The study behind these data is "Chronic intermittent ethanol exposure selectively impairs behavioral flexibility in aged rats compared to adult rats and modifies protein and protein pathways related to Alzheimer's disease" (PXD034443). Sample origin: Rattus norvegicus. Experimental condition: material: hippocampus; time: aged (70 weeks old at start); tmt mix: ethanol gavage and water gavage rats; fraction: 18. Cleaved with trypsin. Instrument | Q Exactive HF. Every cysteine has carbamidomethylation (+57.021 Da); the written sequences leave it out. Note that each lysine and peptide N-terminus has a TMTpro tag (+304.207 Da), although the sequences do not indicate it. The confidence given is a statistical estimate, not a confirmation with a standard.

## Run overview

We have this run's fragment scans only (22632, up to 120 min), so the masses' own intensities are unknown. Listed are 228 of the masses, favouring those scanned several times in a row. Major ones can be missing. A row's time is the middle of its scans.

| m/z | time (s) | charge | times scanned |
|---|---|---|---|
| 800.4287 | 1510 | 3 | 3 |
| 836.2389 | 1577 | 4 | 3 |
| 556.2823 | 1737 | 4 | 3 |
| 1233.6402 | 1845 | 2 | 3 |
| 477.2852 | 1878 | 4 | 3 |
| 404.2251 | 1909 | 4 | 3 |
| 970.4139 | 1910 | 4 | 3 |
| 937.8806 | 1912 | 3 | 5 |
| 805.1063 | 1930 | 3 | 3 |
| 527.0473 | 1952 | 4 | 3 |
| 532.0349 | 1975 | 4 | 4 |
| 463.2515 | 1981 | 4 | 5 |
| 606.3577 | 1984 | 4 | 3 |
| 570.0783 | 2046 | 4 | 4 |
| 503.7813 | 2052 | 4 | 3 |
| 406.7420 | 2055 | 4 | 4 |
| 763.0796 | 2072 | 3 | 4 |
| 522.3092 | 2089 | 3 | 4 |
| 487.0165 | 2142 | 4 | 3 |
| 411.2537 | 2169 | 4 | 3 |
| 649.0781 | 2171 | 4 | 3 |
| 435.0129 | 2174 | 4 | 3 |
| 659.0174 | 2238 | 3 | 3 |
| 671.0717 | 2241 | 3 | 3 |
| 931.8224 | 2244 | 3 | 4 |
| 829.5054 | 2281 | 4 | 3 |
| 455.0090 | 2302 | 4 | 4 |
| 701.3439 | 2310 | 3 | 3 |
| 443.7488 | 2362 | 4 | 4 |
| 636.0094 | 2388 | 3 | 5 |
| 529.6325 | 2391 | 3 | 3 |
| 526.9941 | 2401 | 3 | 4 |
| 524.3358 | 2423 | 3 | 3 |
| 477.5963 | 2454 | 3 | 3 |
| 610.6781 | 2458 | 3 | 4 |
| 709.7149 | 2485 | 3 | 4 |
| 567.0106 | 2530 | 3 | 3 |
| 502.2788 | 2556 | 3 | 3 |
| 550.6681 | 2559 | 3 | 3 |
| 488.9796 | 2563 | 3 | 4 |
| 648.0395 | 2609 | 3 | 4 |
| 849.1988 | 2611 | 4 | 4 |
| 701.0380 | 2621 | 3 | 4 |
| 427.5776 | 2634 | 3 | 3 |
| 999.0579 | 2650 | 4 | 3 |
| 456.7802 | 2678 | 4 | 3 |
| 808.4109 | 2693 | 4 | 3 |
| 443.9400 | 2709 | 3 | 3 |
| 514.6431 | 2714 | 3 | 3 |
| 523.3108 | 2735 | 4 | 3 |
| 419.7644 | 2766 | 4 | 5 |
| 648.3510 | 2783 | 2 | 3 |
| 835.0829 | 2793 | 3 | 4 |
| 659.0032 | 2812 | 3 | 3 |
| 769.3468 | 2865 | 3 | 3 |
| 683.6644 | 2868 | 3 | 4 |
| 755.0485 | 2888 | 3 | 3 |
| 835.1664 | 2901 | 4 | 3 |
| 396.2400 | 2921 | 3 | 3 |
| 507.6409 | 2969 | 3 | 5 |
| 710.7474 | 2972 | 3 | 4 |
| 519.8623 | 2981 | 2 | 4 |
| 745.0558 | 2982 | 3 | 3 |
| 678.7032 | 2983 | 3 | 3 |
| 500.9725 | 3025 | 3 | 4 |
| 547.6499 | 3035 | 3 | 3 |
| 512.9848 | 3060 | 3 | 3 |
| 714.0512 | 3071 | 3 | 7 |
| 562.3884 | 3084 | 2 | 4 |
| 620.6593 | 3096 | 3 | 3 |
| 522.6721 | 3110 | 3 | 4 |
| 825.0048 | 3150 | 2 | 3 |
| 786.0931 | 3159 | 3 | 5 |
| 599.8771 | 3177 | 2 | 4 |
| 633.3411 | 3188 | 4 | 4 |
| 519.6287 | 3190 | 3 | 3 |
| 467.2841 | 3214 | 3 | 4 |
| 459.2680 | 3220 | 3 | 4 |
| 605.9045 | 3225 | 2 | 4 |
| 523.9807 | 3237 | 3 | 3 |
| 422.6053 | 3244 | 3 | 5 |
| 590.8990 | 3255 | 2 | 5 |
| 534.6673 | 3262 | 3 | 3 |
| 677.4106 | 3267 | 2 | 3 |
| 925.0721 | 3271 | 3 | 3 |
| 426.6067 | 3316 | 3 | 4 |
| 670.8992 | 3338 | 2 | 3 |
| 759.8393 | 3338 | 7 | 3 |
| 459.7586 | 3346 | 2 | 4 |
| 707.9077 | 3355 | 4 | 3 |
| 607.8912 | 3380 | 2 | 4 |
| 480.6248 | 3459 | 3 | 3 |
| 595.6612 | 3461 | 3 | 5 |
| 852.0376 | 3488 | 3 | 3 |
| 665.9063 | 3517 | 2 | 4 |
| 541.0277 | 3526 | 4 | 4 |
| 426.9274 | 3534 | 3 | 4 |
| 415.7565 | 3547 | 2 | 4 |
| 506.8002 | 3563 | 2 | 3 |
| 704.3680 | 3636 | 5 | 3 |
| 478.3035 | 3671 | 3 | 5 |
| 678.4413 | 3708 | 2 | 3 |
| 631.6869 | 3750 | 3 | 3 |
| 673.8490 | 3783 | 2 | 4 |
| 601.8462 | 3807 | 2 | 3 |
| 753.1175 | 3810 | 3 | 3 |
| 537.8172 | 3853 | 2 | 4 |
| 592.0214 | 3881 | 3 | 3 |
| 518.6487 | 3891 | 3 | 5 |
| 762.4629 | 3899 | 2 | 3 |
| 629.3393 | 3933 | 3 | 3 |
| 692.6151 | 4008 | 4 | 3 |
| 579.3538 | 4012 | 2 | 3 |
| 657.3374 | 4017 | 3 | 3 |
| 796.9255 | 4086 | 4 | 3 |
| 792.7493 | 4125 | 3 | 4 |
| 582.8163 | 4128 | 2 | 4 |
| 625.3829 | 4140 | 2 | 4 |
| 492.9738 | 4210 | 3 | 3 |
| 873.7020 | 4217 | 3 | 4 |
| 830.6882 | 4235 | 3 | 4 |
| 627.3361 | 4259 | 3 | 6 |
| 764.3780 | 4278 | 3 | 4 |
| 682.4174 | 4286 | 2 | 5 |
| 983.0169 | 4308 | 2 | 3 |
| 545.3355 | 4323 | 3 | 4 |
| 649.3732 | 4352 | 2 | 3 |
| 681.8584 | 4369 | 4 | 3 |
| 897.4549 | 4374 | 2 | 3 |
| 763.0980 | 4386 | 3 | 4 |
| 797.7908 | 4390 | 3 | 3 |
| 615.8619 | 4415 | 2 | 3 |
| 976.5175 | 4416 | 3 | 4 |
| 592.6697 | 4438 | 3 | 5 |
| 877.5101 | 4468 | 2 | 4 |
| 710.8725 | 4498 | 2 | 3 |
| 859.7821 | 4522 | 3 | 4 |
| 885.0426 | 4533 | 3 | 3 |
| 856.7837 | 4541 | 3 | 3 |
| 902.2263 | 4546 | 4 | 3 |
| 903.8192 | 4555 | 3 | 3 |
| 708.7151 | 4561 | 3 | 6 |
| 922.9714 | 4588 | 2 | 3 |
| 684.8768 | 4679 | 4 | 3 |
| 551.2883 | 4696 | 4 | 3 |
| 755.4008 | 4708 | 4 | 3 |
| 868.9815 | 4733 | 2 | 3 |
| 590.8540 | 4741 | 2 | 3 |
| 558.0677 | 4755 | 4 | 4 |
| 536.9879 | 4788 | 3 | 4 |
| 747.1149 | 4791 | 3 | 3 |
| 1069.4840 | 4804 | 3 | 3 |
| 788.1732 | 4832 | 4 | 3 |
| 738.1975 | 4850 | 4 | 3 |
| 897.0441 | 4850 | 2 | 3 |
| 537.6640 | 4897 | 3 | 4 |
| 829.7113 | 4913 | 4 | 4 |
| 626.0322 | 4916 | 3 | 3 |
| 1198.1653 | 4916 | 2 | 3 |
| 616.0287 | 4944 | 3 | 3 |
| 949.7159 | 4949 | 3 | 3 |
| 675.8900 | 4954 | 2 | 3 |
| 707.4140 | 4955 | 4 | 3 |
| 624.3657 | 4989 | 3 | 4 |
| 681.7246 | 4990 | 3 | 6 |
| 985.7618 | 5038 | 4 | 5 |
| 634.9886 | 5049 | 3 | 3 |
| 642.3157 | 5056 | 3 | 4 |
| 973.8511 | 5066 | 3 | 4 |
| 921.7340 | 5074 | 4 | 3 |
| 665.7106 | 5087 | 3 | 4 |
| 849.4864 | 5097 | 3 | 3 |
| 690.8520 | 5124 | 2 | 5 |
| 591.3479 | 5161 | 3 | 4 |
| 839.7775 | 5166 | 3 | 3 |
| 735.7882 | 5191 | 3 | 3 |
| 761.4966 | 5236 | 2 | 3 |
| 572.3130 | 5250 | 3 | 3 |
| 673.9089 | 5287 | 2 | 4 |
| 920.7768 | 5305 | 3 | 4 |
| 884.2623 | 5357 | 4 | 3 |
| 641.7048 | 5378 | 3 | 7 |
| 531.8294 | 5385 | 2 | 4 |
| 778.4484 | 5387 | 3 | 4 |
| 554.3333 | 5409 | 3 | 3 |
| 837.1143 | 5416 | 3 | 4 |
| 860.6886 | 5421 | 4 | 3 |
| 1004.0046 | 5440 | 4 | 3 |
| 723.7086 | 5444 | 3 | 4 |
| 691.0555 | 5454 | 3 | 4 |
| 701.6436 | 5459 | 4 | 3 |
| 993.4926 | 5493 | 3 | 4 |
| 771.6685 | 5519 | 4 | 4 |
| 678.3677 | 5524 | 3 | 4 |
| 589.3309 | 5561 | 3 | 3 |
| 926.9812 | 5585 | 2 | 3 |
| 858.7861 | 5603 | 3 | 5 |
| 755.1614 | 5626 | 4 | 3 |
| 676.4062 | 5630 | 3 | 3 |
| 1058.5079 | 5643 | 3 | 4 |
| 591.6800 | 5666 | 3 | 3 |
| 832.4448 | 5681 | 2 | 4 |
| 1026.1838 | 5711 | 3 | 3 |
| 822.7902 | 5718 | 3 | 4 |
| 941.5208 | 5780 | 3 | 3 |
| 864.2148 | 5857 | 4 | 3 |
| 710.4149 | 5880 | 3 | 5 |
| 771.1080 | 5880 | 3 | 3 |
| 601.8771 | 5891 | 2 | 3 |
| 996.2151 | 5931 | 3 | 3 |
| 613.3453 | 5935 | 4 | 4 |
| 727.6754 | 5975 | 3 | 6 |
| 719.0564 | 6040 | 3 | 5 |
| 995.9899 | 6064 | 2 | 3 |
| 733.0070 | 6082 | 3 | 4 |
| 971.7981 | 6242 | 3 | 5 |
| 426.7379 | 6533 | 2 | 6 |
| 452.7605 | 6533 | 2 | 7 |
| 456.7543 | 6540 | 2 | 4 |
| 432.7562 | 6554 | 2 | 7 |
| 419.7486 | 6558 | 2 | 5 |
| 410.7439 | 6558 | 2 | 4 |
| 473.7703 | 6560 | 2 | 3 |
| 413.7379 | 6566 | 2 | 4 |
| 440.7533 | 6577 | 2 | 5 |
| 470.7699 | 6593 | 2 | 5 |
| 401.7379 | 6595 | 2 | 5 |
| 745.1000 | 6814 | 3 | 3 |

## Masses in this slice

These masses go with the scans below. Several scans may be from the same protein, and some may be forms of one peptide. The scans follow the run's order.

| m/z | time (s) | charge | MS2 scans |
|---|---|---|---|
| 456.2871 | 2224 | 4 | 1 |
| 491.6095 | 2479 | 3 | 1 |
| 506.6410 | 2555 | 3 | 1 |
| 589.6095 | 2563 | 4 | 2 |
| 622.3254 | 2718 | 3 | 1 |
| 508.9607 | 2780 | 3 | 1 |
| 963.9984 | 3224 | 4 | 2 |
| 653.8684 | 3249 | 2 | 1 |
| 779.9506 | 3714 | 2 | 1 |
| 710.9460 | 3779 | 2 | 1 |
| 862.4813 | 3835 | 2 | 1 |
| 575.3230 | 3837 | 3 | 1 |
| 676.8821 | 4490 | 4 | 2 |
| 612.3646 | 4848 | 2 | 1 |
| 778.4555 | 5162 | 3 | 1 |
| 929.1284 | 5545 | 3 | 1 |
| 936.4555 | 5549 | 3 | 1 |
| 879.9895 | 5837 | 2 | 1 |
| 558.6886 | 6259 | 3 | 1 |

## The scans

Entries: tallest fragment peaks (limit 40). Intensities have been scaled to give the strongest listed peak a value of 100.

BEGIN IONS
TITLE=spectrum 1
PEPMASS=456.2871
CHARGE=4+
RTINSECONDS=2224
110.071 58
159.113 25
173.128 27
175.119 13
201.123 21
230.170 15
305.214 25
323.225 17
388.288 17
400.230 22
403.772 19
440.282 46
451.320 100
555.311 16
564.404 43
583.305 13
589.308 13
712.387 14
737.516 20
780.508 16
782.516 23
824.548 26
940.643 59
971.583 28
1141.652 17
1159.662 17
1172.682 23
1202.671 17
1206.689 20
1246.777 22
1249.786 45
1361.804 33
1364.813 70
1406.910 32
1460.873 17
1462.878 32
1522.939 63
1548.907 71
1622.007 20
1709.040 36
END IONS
Ions assigned: 451.320 is y1; 564.404 is y2; 737.516 is b1; 824.548 is b2; 971.583 is b3; 1159.662 is b5; 403.772 is b2-H2O++; 1141.652 is b5-H2O; 305.214 is intact tag
Candidate peptides:
  KSM(ox)STVIK | 50%
  KSM(ox)STVLK | 50%
Protein: Plasma membrane calcium-transporting ATPase 1 (Atp2b1, P11505) (or a close relative)

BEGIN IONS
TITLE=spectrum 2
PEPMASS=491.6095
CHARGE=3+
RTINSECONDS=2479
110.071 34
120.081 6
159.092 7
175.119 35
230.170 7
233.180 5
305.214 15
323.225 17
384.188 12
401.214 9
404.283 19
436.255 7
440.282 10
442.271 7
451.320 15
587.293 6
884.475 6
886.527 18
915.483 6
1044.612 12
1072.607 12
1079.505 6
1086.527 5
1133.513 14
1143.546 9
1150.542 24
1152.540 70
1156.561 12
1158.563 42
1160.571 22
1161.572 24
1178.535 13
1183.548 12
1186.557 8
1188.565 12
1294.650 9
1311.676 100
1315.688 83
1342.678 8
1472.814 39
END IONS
Ions assigned: nothing assigned
Candidate peptides: none found

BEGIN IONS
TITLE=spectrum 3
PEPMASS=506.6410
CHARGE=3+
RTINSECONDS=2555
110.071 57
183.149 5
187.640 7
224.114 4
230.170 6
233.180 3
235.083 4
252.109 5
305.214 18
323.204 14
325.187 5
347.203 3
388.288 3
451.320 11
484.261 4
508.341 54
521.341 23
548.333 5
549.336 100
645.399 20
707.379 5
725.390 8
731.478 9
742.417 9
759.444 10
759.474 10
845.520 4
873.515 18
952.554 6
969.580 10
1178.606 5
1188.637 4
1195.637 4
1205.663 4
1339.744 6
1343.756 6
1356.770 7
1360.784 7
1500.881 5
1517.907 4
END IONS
Ions assigned: 451.320 is y1; 508.341 is y2; 645.399 is y3; 323.204 is y3++; 759.444 is y4; 969.580 is y6; 549.336 is b2; 759.474 is b4; 873.515 is b5; 742.417 is y4-NH3; 952.554 is y6-NH3; 521.341 is a2; 731.478 is a4; 845.520 is a5; 1517.907 is precursor; 224.114 is int(NH-CO); 252.109 is int(NH); 325.187 is int(PIN); 110.071 is imm. H; 305.214 is intact tag
Candidate peptides:
  PFPINHGK | 99%
Protein: Ubiquitin carboxyl-terminal hydrolase isozyme L3 (Uchl3, Q91Y78)

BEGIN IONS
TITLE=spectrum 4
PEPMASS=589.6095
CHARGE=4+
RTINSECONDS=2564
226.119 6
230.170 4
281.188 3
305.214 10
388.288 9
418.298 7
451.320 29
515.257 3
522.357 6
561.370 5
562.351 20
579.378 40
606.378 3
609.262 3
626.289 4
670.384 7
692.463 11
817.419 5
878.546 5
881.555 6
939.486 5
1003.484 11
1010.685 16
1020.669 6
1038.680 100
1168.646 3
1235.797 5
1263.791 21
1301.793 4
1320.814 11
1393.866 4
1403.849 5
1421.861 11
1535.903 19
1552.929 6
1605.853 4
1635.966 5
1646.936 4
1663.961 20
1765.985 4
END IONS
Ions assigned: 451.320 is y1; 579.378 is y2; 692.463 is y3; 418.298 is b1; 606.378 is b3; 1038.680 is b4; 1263.791 is b6; 1320.814 is b7; 1421.861 is b8; 1535.903 is b9; 1663.961 is b10; 561.370 is y2-H2O; 562.351 is y2-NH3; 1020.669 is b4-H2O; 1403.849 is b8-H2O; 1646.936 is b10-NH3; 1010.685 is a4; 1235.797 is a6; 1393.866 is a8; 1635.966 is a10; 226.119 is int(PQ); 626.289 is int(PQGTNQ); 305.214 is intact tag
Candidate peptides:
  ITSKPQGTNQIQK | 99%
Protein: Splicing factor, arginine/serine-rich 14 (Predicted) (Sugp2, A6KA71)

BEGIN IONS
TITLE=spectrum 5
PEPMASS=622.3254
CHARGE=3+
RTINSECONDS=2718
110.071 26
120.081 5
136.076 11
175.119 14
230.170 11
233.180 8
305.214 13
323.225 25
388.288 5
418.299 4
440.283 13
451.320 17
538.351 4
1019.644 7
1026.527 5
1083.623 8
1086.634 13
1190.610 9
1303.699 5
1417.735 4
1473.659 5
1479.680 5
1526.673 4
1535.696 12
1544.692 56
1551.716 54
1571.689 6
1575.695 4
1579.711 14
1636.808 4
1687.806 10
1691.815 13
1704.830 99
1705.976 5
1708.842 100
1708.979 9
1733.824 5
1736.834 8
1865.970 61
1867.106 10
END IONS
Ions assigned: nothing assigned
Candidate peptides: unidentified

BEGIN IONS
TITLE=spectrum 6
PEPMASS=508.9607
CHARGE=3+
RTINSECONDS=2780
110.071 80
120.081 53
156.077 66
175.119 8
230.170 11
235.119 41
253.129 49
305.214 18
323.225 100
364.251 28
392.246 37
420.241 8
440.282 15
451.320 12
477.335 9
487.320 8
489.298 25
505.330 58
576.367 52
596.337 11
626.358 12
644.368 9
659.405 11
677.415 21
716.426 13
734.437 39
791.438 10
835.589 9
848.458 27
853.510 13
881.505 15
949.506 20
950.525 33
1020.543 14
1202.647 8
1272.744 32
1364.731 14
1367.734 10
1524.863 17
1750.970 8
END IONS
Ions assigned: nothing assigned
Candidate peptides: unassigned

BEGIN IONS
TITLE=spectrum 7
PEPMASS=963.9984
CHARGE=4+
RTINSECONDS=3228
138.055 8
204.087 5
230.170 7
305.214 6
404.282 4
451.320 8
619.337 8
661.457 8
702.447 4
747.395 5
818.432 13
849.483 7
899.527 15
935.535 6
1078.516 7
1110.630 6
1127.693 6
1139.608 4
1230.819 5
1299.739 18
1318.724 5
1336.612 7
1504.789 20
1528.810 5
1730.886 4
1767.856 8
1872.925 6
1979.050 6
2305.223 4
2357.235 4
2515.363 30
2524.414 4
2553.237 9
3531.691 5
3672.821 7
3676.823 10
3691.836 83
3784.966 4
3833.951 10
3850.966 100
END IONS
Ions assigned: 451.320 is y1; 1127.693 is y4; 1299.739 is y6; 1528.810 is y9; 619.337 is b3; 747.395 is b5; 818.432 is b6; 1078.516 is b8; 305.214 is intact tag
Candidate peptides:
  AQDGAAMEMQPLKSEEGGDGDEKDK | 90%
Protein: Plasma membrane calcium-transporting ATPase 1 (Atp2b1, P11505)

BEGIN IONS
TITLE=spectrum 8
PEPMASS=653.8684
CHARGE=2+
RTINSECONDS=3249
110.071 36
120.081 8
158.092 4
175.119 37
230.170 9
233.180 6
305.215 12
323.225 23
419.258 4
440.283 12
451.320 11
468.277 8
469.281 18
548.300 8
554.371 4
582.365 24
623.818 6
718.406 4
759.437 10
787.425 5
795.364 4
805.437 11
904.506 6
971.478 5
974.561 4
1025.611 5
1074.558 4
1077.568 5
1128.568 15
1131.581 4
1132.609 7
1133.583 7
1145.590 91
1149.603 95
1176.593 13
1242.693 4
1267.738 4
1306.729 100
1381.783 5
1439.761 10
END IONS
Ions assigned: 175.119 is y1; 759.437 is y7; 419.258 is b1; 548.300 is b2; 718.406 is b4; 805.437 is b5; 904.506 is b6; 1132.609 is b8; 158.092 is y1-NH3; 787.425 is b5-H2O; 1306.729 is precursor; 305.215 is intact tag
Candidate peptides:
  NELGSVLDR | 90%
Protein: Ankyrin repeat domain 29 (Ankrd29, A0A8I6A693)

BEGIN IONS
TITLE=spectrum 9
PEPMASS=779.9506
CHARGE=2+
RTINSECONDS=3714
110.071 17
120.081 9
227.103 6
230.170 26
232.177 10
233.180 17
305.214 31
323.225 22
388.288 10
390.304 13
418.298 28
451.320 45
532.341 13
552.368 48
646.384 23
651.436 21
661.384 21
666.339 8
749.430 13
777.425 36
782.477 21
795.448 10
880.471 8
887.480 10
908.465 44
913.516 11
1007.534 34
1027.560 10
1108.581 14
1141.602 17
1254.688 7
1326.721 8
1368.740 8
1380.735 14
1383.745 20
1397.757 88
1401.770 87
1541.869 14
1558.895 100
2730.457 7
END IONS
Ions assigned: 451.320 is y1; 552.368 is y2; 651.436 is y3; 782.477 is y4; 913.516 is y5; 1027.560 is y6; 1141.602 is y7; 418.298 is b1; 532.341 is b2; 646.384 is b3; 777.425 is b4; 908.465 is b5; 1007.534 is b6; 1108.581 is b7; 390.304 is a1; 749.430 is a4; 880.471 is a5; 1558.895 is precursor; 305.214 is intact tag
Candidate peptides:
  LNNMMVTK | 99%
Protein: Gamma-aminobutyric acid receptor subunit alpha-4 (Gabra4, P28471)

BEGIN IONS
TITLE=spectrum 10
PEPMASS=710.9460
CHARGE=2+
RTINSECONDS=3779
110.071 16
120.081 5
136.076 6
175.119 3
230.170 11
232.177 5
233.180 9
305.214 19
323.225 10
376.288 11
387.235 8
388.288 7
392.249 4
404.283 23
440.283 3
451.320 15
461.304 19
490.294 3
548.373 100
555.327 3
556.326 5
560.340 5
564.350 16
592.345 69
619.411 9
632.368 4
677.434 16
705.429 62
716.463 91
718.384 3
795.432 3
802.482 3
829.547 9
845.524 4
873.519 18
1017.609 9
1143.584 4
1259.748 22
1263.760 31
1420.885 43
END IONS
Ions assigned: 451.320 is y1; 548.373 is y2; 619.411 is y3; 716.463 is y4; 829.547 is y5; 1017.609 is y7; 404.283 is b1; 461.304 is b2; 592.345 is b3; 705.429 is b4; 802.482 is b5; 873.519 is b6; 376.288 is a1; 564.350 is a3; 677.434 is a4; 845.524 is a6; 1420.885 is precursor; 305.214 is intact tag
Candidate peptides:
  VGMIPAPK | 99%
Protein: Splicing factor, arginine/serine-rich 14 (Predicted) (Sugp2, A6KA71)

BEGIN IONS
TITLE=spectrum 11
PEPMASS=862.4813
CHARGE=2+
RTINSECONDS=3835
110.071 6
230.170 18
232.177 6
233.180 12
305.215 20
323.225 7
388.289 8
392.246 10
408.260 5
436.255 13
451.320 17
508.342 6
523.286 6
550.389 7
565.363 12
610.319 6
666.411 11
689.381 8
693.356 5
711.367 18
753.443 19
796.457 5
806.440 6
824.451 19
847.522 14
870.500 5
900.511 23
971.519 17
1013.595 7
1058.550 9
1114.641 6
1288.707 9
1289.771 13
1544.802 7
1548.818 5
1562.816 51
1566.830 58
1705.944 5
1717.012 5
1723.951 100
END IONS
Ions assigned: 451.320 is y1; 508.342 is y2; 565.363 is y3; 666.411 is y4; 753.443 is y5; 900.511 is y6; 1013.595 is y7; 1114.641 is y8; 1288.707 is y10; 436.255 is b1; 523.286 is b2; 610.319 is b3; 711.367 is b4; 824.451 is b5; 971.519 is b6; 1058.550 is b7; 693.356 is b4-H2O; 806.440 is b5-H2O; 408.260 is a1; 796.457 is a5; 1723.951 is precursor; 305.215 is intact tag
Candidate peptides:
  MSSTIFSTGGK | 99%
Protein: Serine/threonine-protein kinase PAK 2 (Pak2, Q64303)

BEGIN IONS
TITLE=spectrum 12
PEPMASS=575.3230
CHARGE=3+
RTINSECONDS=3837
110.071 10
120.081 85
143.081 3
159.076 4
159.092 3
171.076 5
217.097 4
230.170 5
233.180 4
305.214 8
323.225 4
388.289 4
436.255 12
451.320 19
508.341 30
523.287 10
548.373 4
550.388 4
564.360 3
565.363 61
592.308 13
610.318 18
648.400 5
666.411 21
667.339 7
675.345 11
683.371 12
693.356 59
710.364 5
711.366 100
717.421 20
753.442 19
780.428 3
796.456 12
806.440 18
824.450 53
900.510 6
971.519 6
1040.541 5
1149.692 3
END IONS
Same neutral mass as scan 11, in a different charge state and at about the same time. The peaks in common include that scan's b5, b6, y1, y2, y3, y4, y5 and y6.
Ions assigned: 451.320 is y1; 508.341 is y2; 565.363 is y3; 666.411 is y4; 753.442 is y5; 900.510 is y6; 436.255 is b1; 523.287 is b2; 610.318 is b3; 711.366 is b4; 824.450 is b5; 971.519 is b6; 648.400 is y4-H2O; 592.308 is b3-H2O; 693.356 is b4-H2O; 806.440 is b5-H2O; 1040.541 is b7-H2O; 683.371 is a4; 796.456 is a5; 159.076 is int(TG); 120.081 is imm. F; 305.214 is intact tag
Candidate peptides:
  MSSTIFSTGGK | 99%
Protein: Serine/threonine-protein kinase PAK 2 (Pak2, Q64303)

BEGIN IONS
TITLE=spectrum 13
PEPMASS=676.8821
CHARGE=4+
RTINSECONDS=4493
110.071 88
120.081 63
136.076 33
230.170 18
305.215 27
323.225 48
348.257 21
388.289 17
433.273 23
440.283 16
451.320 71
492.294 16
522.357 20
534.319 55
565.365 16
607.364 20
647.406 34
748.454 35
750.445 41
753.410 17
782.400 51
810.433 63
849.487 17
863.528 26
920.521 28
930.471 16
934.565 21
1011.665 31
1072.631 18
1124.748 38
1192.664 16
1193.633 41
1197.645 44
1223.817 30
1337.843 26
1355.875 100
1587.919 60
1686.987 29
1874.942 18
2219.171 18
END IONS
Ions assigned: 451.320 is y1; 565.365 is y2; 750.445 is y4; 863.528 is y5; 934.565 is y6; 433.273 is b1; 534.319 is b2; 647.406 is b3; 110.071 is imm. H; 305.215 is intact tag
Candidate peptides:
  QTISNACGTIGLIHAIANNK | 90%
Protein: Ubiquitin carboxyl-terminal hydrolase isozyme L3 (Uchl3, Q91Y78)

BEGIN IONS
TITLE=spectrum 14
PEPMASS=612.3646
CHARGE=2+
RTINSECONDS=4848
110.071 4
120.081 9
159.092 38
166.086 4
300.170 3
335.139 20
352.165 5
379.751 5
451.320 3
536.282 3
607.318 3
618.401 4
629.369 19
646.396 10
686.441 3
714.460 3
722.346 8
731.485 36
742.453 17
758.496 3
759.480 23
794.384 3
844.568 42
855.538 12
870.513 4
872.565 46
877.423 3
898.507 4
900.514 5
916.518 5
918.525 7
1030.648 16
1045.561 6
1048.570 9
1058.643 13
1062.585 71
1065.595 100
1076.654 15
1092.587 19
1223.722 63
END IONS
Ions assigned: 166.086 is y1; 352.165 is y2; 646.396 is b3; 759.480 is b4; 872.565 is b5; 1058.643 is b6; 629.369 is b3-NH3; 742.453 is b4-NH3; 855.538 is b5-NH3; 618.401 is a3; 731.485 is a4; 844.568 is a5; 1030.648 is a6; 1223.722 is precursor; 120.081 is imm. F; 159.092 is imm. W
Candidate peptides:
  RGQILWF | 95%
Protein: Plasma membrane calcium-transporting ATPase 1 (Atp2b1, P11505) (or a close relative)

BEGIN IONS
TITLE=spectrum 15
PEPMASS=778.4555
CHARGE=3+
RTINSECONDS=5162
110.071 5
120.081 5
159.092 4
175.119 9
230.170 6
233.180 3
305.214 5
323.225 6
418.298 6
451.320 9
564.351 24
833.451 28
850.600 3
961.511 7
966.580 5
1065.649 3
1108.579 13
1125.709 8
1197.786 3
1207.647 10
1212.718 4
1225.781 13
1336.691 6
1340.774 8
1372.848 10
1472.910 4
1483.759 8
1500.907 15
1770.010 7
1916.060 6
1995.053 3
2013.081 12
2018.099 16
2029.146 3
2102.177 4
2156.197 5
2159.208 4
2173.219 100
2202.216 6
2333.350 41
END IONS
Ions assigned: 175.119 is y1; 564.351 is y4; 833.451 is y7; 961.511 is y8; 1108.579 is y9; 1207.647 is y10; 1336.691 is y11; 1483.759 is y12; 1916.060 is y13; 418.298 is b1; 850.600 is b2; 1225.781 is b5; 1372.848 is b6; 1500.907 is b7; 1770.010 is b10; 2029.146 is b12-NH3; 1197.786 is a5; 1472.910 is a7; 2333.350 is precursor; 120.081 is imm. F; 305.214 is intact tag
Candidate peptides:
  LKFEVFQPGDYIIR | 99%
Protein: Potassium/sodium hyperpolarization-activated cyclic nucleotide-gated channel 2 (Hcn2, Q9JKA9)

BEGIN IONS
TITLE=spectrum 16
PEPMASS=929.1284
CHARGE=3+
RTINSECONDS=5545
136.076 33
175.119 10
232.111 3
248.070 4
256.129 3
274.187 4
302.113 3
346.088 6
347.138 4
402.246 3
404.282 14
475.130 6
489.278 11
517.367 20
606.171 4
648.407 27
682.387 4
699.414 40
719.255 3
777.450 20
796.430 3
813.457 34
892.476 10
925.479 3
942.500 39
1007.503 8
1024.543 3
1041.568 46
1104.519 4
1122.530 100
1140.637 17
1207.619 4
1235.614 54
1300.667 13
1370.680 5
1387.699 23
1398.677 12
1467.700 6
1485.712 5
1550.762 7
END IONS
Ions assigned: 175.119 is y1; 274.187 is y2; 402.246 is y3; 489.278 is y4; 699.414 is y6; 813.457 is y7; 942.500 is y8; 1041.568 is y9; 1140.637 is y10; 1300.667 is y11; 1387.699 is y12; 1550.762 is y13; 404.282 is b1; 517.367 is b2; 648.407 is b3; 777.450 is b4; 892.476 is b5; 1007.503 is b6; 1122.530 is b7; 1235.614 is b8; 1398.677 is b9; 1485.712 is b10; 682.387 is y6-NH3; 796.430 is y7-NH3; 925.479 is y8-NH3; 1024.543 is y9-NH3; 1370.680 is y12-NH3; 1104.519 is b7-H2O; 1467.700 is b10-H2O; 1207.619 is a8; 248.070 is int(SC); 346.088 is int(DDD); 347.138 is int(SCV); 475.130 is int(EDDD); 136.076 is imm. Y
Candidate peptides:
  VLMEDDDLYSCVVENPISQVR | 99%
Protein: Hepatic and glial cell adhesion molecule (Hepacam, A0A8I6B3X3)

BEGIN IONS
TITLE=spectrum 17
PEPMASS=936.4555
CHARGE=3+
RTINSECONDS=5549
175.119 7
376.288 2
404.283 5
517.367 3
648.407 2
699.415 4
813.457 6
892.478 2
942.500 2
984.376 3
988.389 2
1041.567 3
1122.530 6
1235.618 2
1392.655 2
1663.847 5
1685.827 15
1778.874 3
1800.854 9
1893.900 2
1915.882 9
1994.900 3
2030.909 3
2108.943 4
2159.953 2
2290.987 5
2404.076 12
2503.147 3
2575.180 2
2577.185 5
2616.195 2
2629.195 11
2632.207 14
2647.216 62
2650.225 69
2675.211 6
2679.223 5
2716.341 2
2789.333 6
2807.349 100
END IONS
Ions assigned: nothing assigned
Candidate peptides: no reliable match

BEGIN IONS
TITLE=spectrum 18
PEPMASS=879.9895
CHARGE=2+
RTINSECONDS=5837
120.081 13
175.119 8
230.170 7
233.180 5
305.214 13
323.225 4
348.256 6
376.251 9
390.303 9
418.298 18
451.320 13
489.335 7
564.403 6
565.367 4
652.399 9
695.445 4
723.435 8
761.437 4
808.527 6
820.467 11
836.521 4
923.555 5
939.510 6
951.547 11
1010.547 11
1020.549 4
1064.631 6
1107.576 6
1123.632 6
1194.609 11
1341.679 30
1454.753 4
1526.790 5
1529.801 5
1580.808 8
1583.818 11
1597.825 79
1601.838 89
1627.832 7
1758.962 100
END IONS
Ions assigned: 175.119 is y1; 820.467 is y7; 1020.549 is y9; 1107.576 is y10; 1194.609 is y11; 1341.679 is y12; 418.298 is b1; 565.367 is b2; 652.399 is b3; 939.510 is b6; 1010.547 is b7; 1123.632 is b8; 390.303 is a1; 1758.962 is precursor; 120.081 is imm. F; 305.214 is intact tag
Candidate peptides:
  IFSSAEALVQSFR | 99%
Protein: Ubiquitin-protein ligase E3A (Ube3a, A0ABK0L068)

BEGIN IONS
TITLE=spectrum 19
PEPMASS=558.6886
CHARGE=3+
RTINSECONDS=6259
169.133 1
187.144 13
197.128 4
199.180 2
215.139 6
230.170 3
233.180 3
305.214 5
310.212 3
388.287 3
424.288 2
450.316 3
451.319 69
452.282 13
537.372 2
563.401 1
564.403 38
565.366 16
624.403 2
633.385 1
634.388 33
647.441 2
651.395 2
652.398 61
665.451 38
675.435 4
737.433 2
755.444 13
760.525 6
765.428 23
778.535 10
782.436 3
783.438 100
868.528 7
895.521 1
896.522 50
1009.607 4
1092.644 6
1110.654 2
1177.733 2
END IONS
Ions assigned: 451.319 is y1; 564.403 is y2; 665.451 is y3; 778.535 is y4; 452.282 is b1; 565.366 is b2; 652.398 is b3; 783.438 is b4; 896.522 is b5; 1009.607 is b6; 1110.654 is b7; 647.441 is y3-H2O; 760.525 is y4-H2O; 634.388 is b3-H2O; 765.428 is b4-H2O; 1092.644 is b7-H2O; 424.288 is a1; 537.372 is a2; 624.403 is a3; 755.444 is a4; 868.528 is a5; 187.144 is int(LT-CO); 197.128 is int(LT-H2O); 215.139 is int(LT); 305.214 is intact tag
Candidate peptides:
  FLSMLLTLK | 99%
Protein: Long-chain-fatty-acid--CoA ligase ACSBG1 (Acsbg1, Q924N5) (or a close relative)

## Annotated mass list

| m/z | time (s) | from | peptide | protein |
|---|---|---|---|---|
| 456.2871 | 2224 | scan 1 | KSM(ox)STVIK (I or L uncertain) | Atp2b1 (or a close relative) |
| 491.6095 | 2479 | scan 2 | unknown | - |
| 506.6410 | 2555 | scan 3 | PFPINHGK | Uchl3 |
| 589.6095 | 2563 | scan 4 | ITSKPQGTNQIQK | Sugp2 |
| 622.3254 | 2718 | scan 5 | unknown | - |
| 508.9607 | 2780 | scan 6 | unknown | - |
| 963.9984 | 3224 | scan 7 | AQDGAAMEMQPLKSEEGGDGDEKDK | Atp2b1 |
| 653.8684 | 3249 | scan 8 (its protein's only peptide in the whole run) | NELGSVLDR | Ankrd29 (rests on one peptide) |
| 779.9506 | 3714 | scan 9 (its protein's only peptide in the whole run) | LNNMMVTK | Gabra4 (rests on one peptide) |
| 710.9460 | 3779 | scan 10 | VGMIPAPK | Sugp2 |
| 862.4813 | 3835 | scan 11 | MSSTIFSTGGK | Pak2 |
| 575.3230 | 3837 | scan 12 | MSSTIFSTGGK | Pak2 |
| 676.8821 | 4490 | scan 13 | QTISNACGTIGLIHAIANNK | Uchl3 |
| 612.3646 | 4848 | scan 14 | RGQILWF | Atp2b1 (or a close relative) |
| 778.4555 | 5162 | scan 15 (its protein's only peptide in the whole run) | LKFEVFQPGDYIIR | Hcn2 (rests on one peptide) |
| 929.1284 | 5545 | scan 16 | VLMEDDDLYSCVVENPISQVR | Hepacam |
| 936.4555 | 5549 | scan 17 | unknown | - |
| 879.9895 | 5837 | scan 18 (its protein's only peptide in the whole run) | IFSSAEALVQSFR | Ube3a (rests on one peptide) |
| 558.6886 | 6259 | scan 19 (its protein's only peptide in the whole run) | FLSMLLTLK | Acsbg1 (or a close relative) (rests on one peptide) |

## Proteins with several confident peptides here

- Scans 1, 7 and 14: 3 peptides of Plasma membrane calcium-transporting ATPase 1 (Atp2b1, P11505). These scans cover residues 325-349, 583-590 and 1102-1108 of its 1220 residues. 2 of the peptides could also come from a close relative.
- Scans 3 and 13: 2 peptides of Ubiquitin carboxyl-terminal hydrolase isozyme L3 (Uchl3, Q91Y78). These scans cover residues 89-108 and 188-195 of its 230 residues.
- Scans 4 and 10: 2 peptides of Splicing factor, arginine/serine-rich 14 (Predicted) (Sugp2, A6KA71). These scans cover residues 251-263 and 946-953 of its 1068 residues.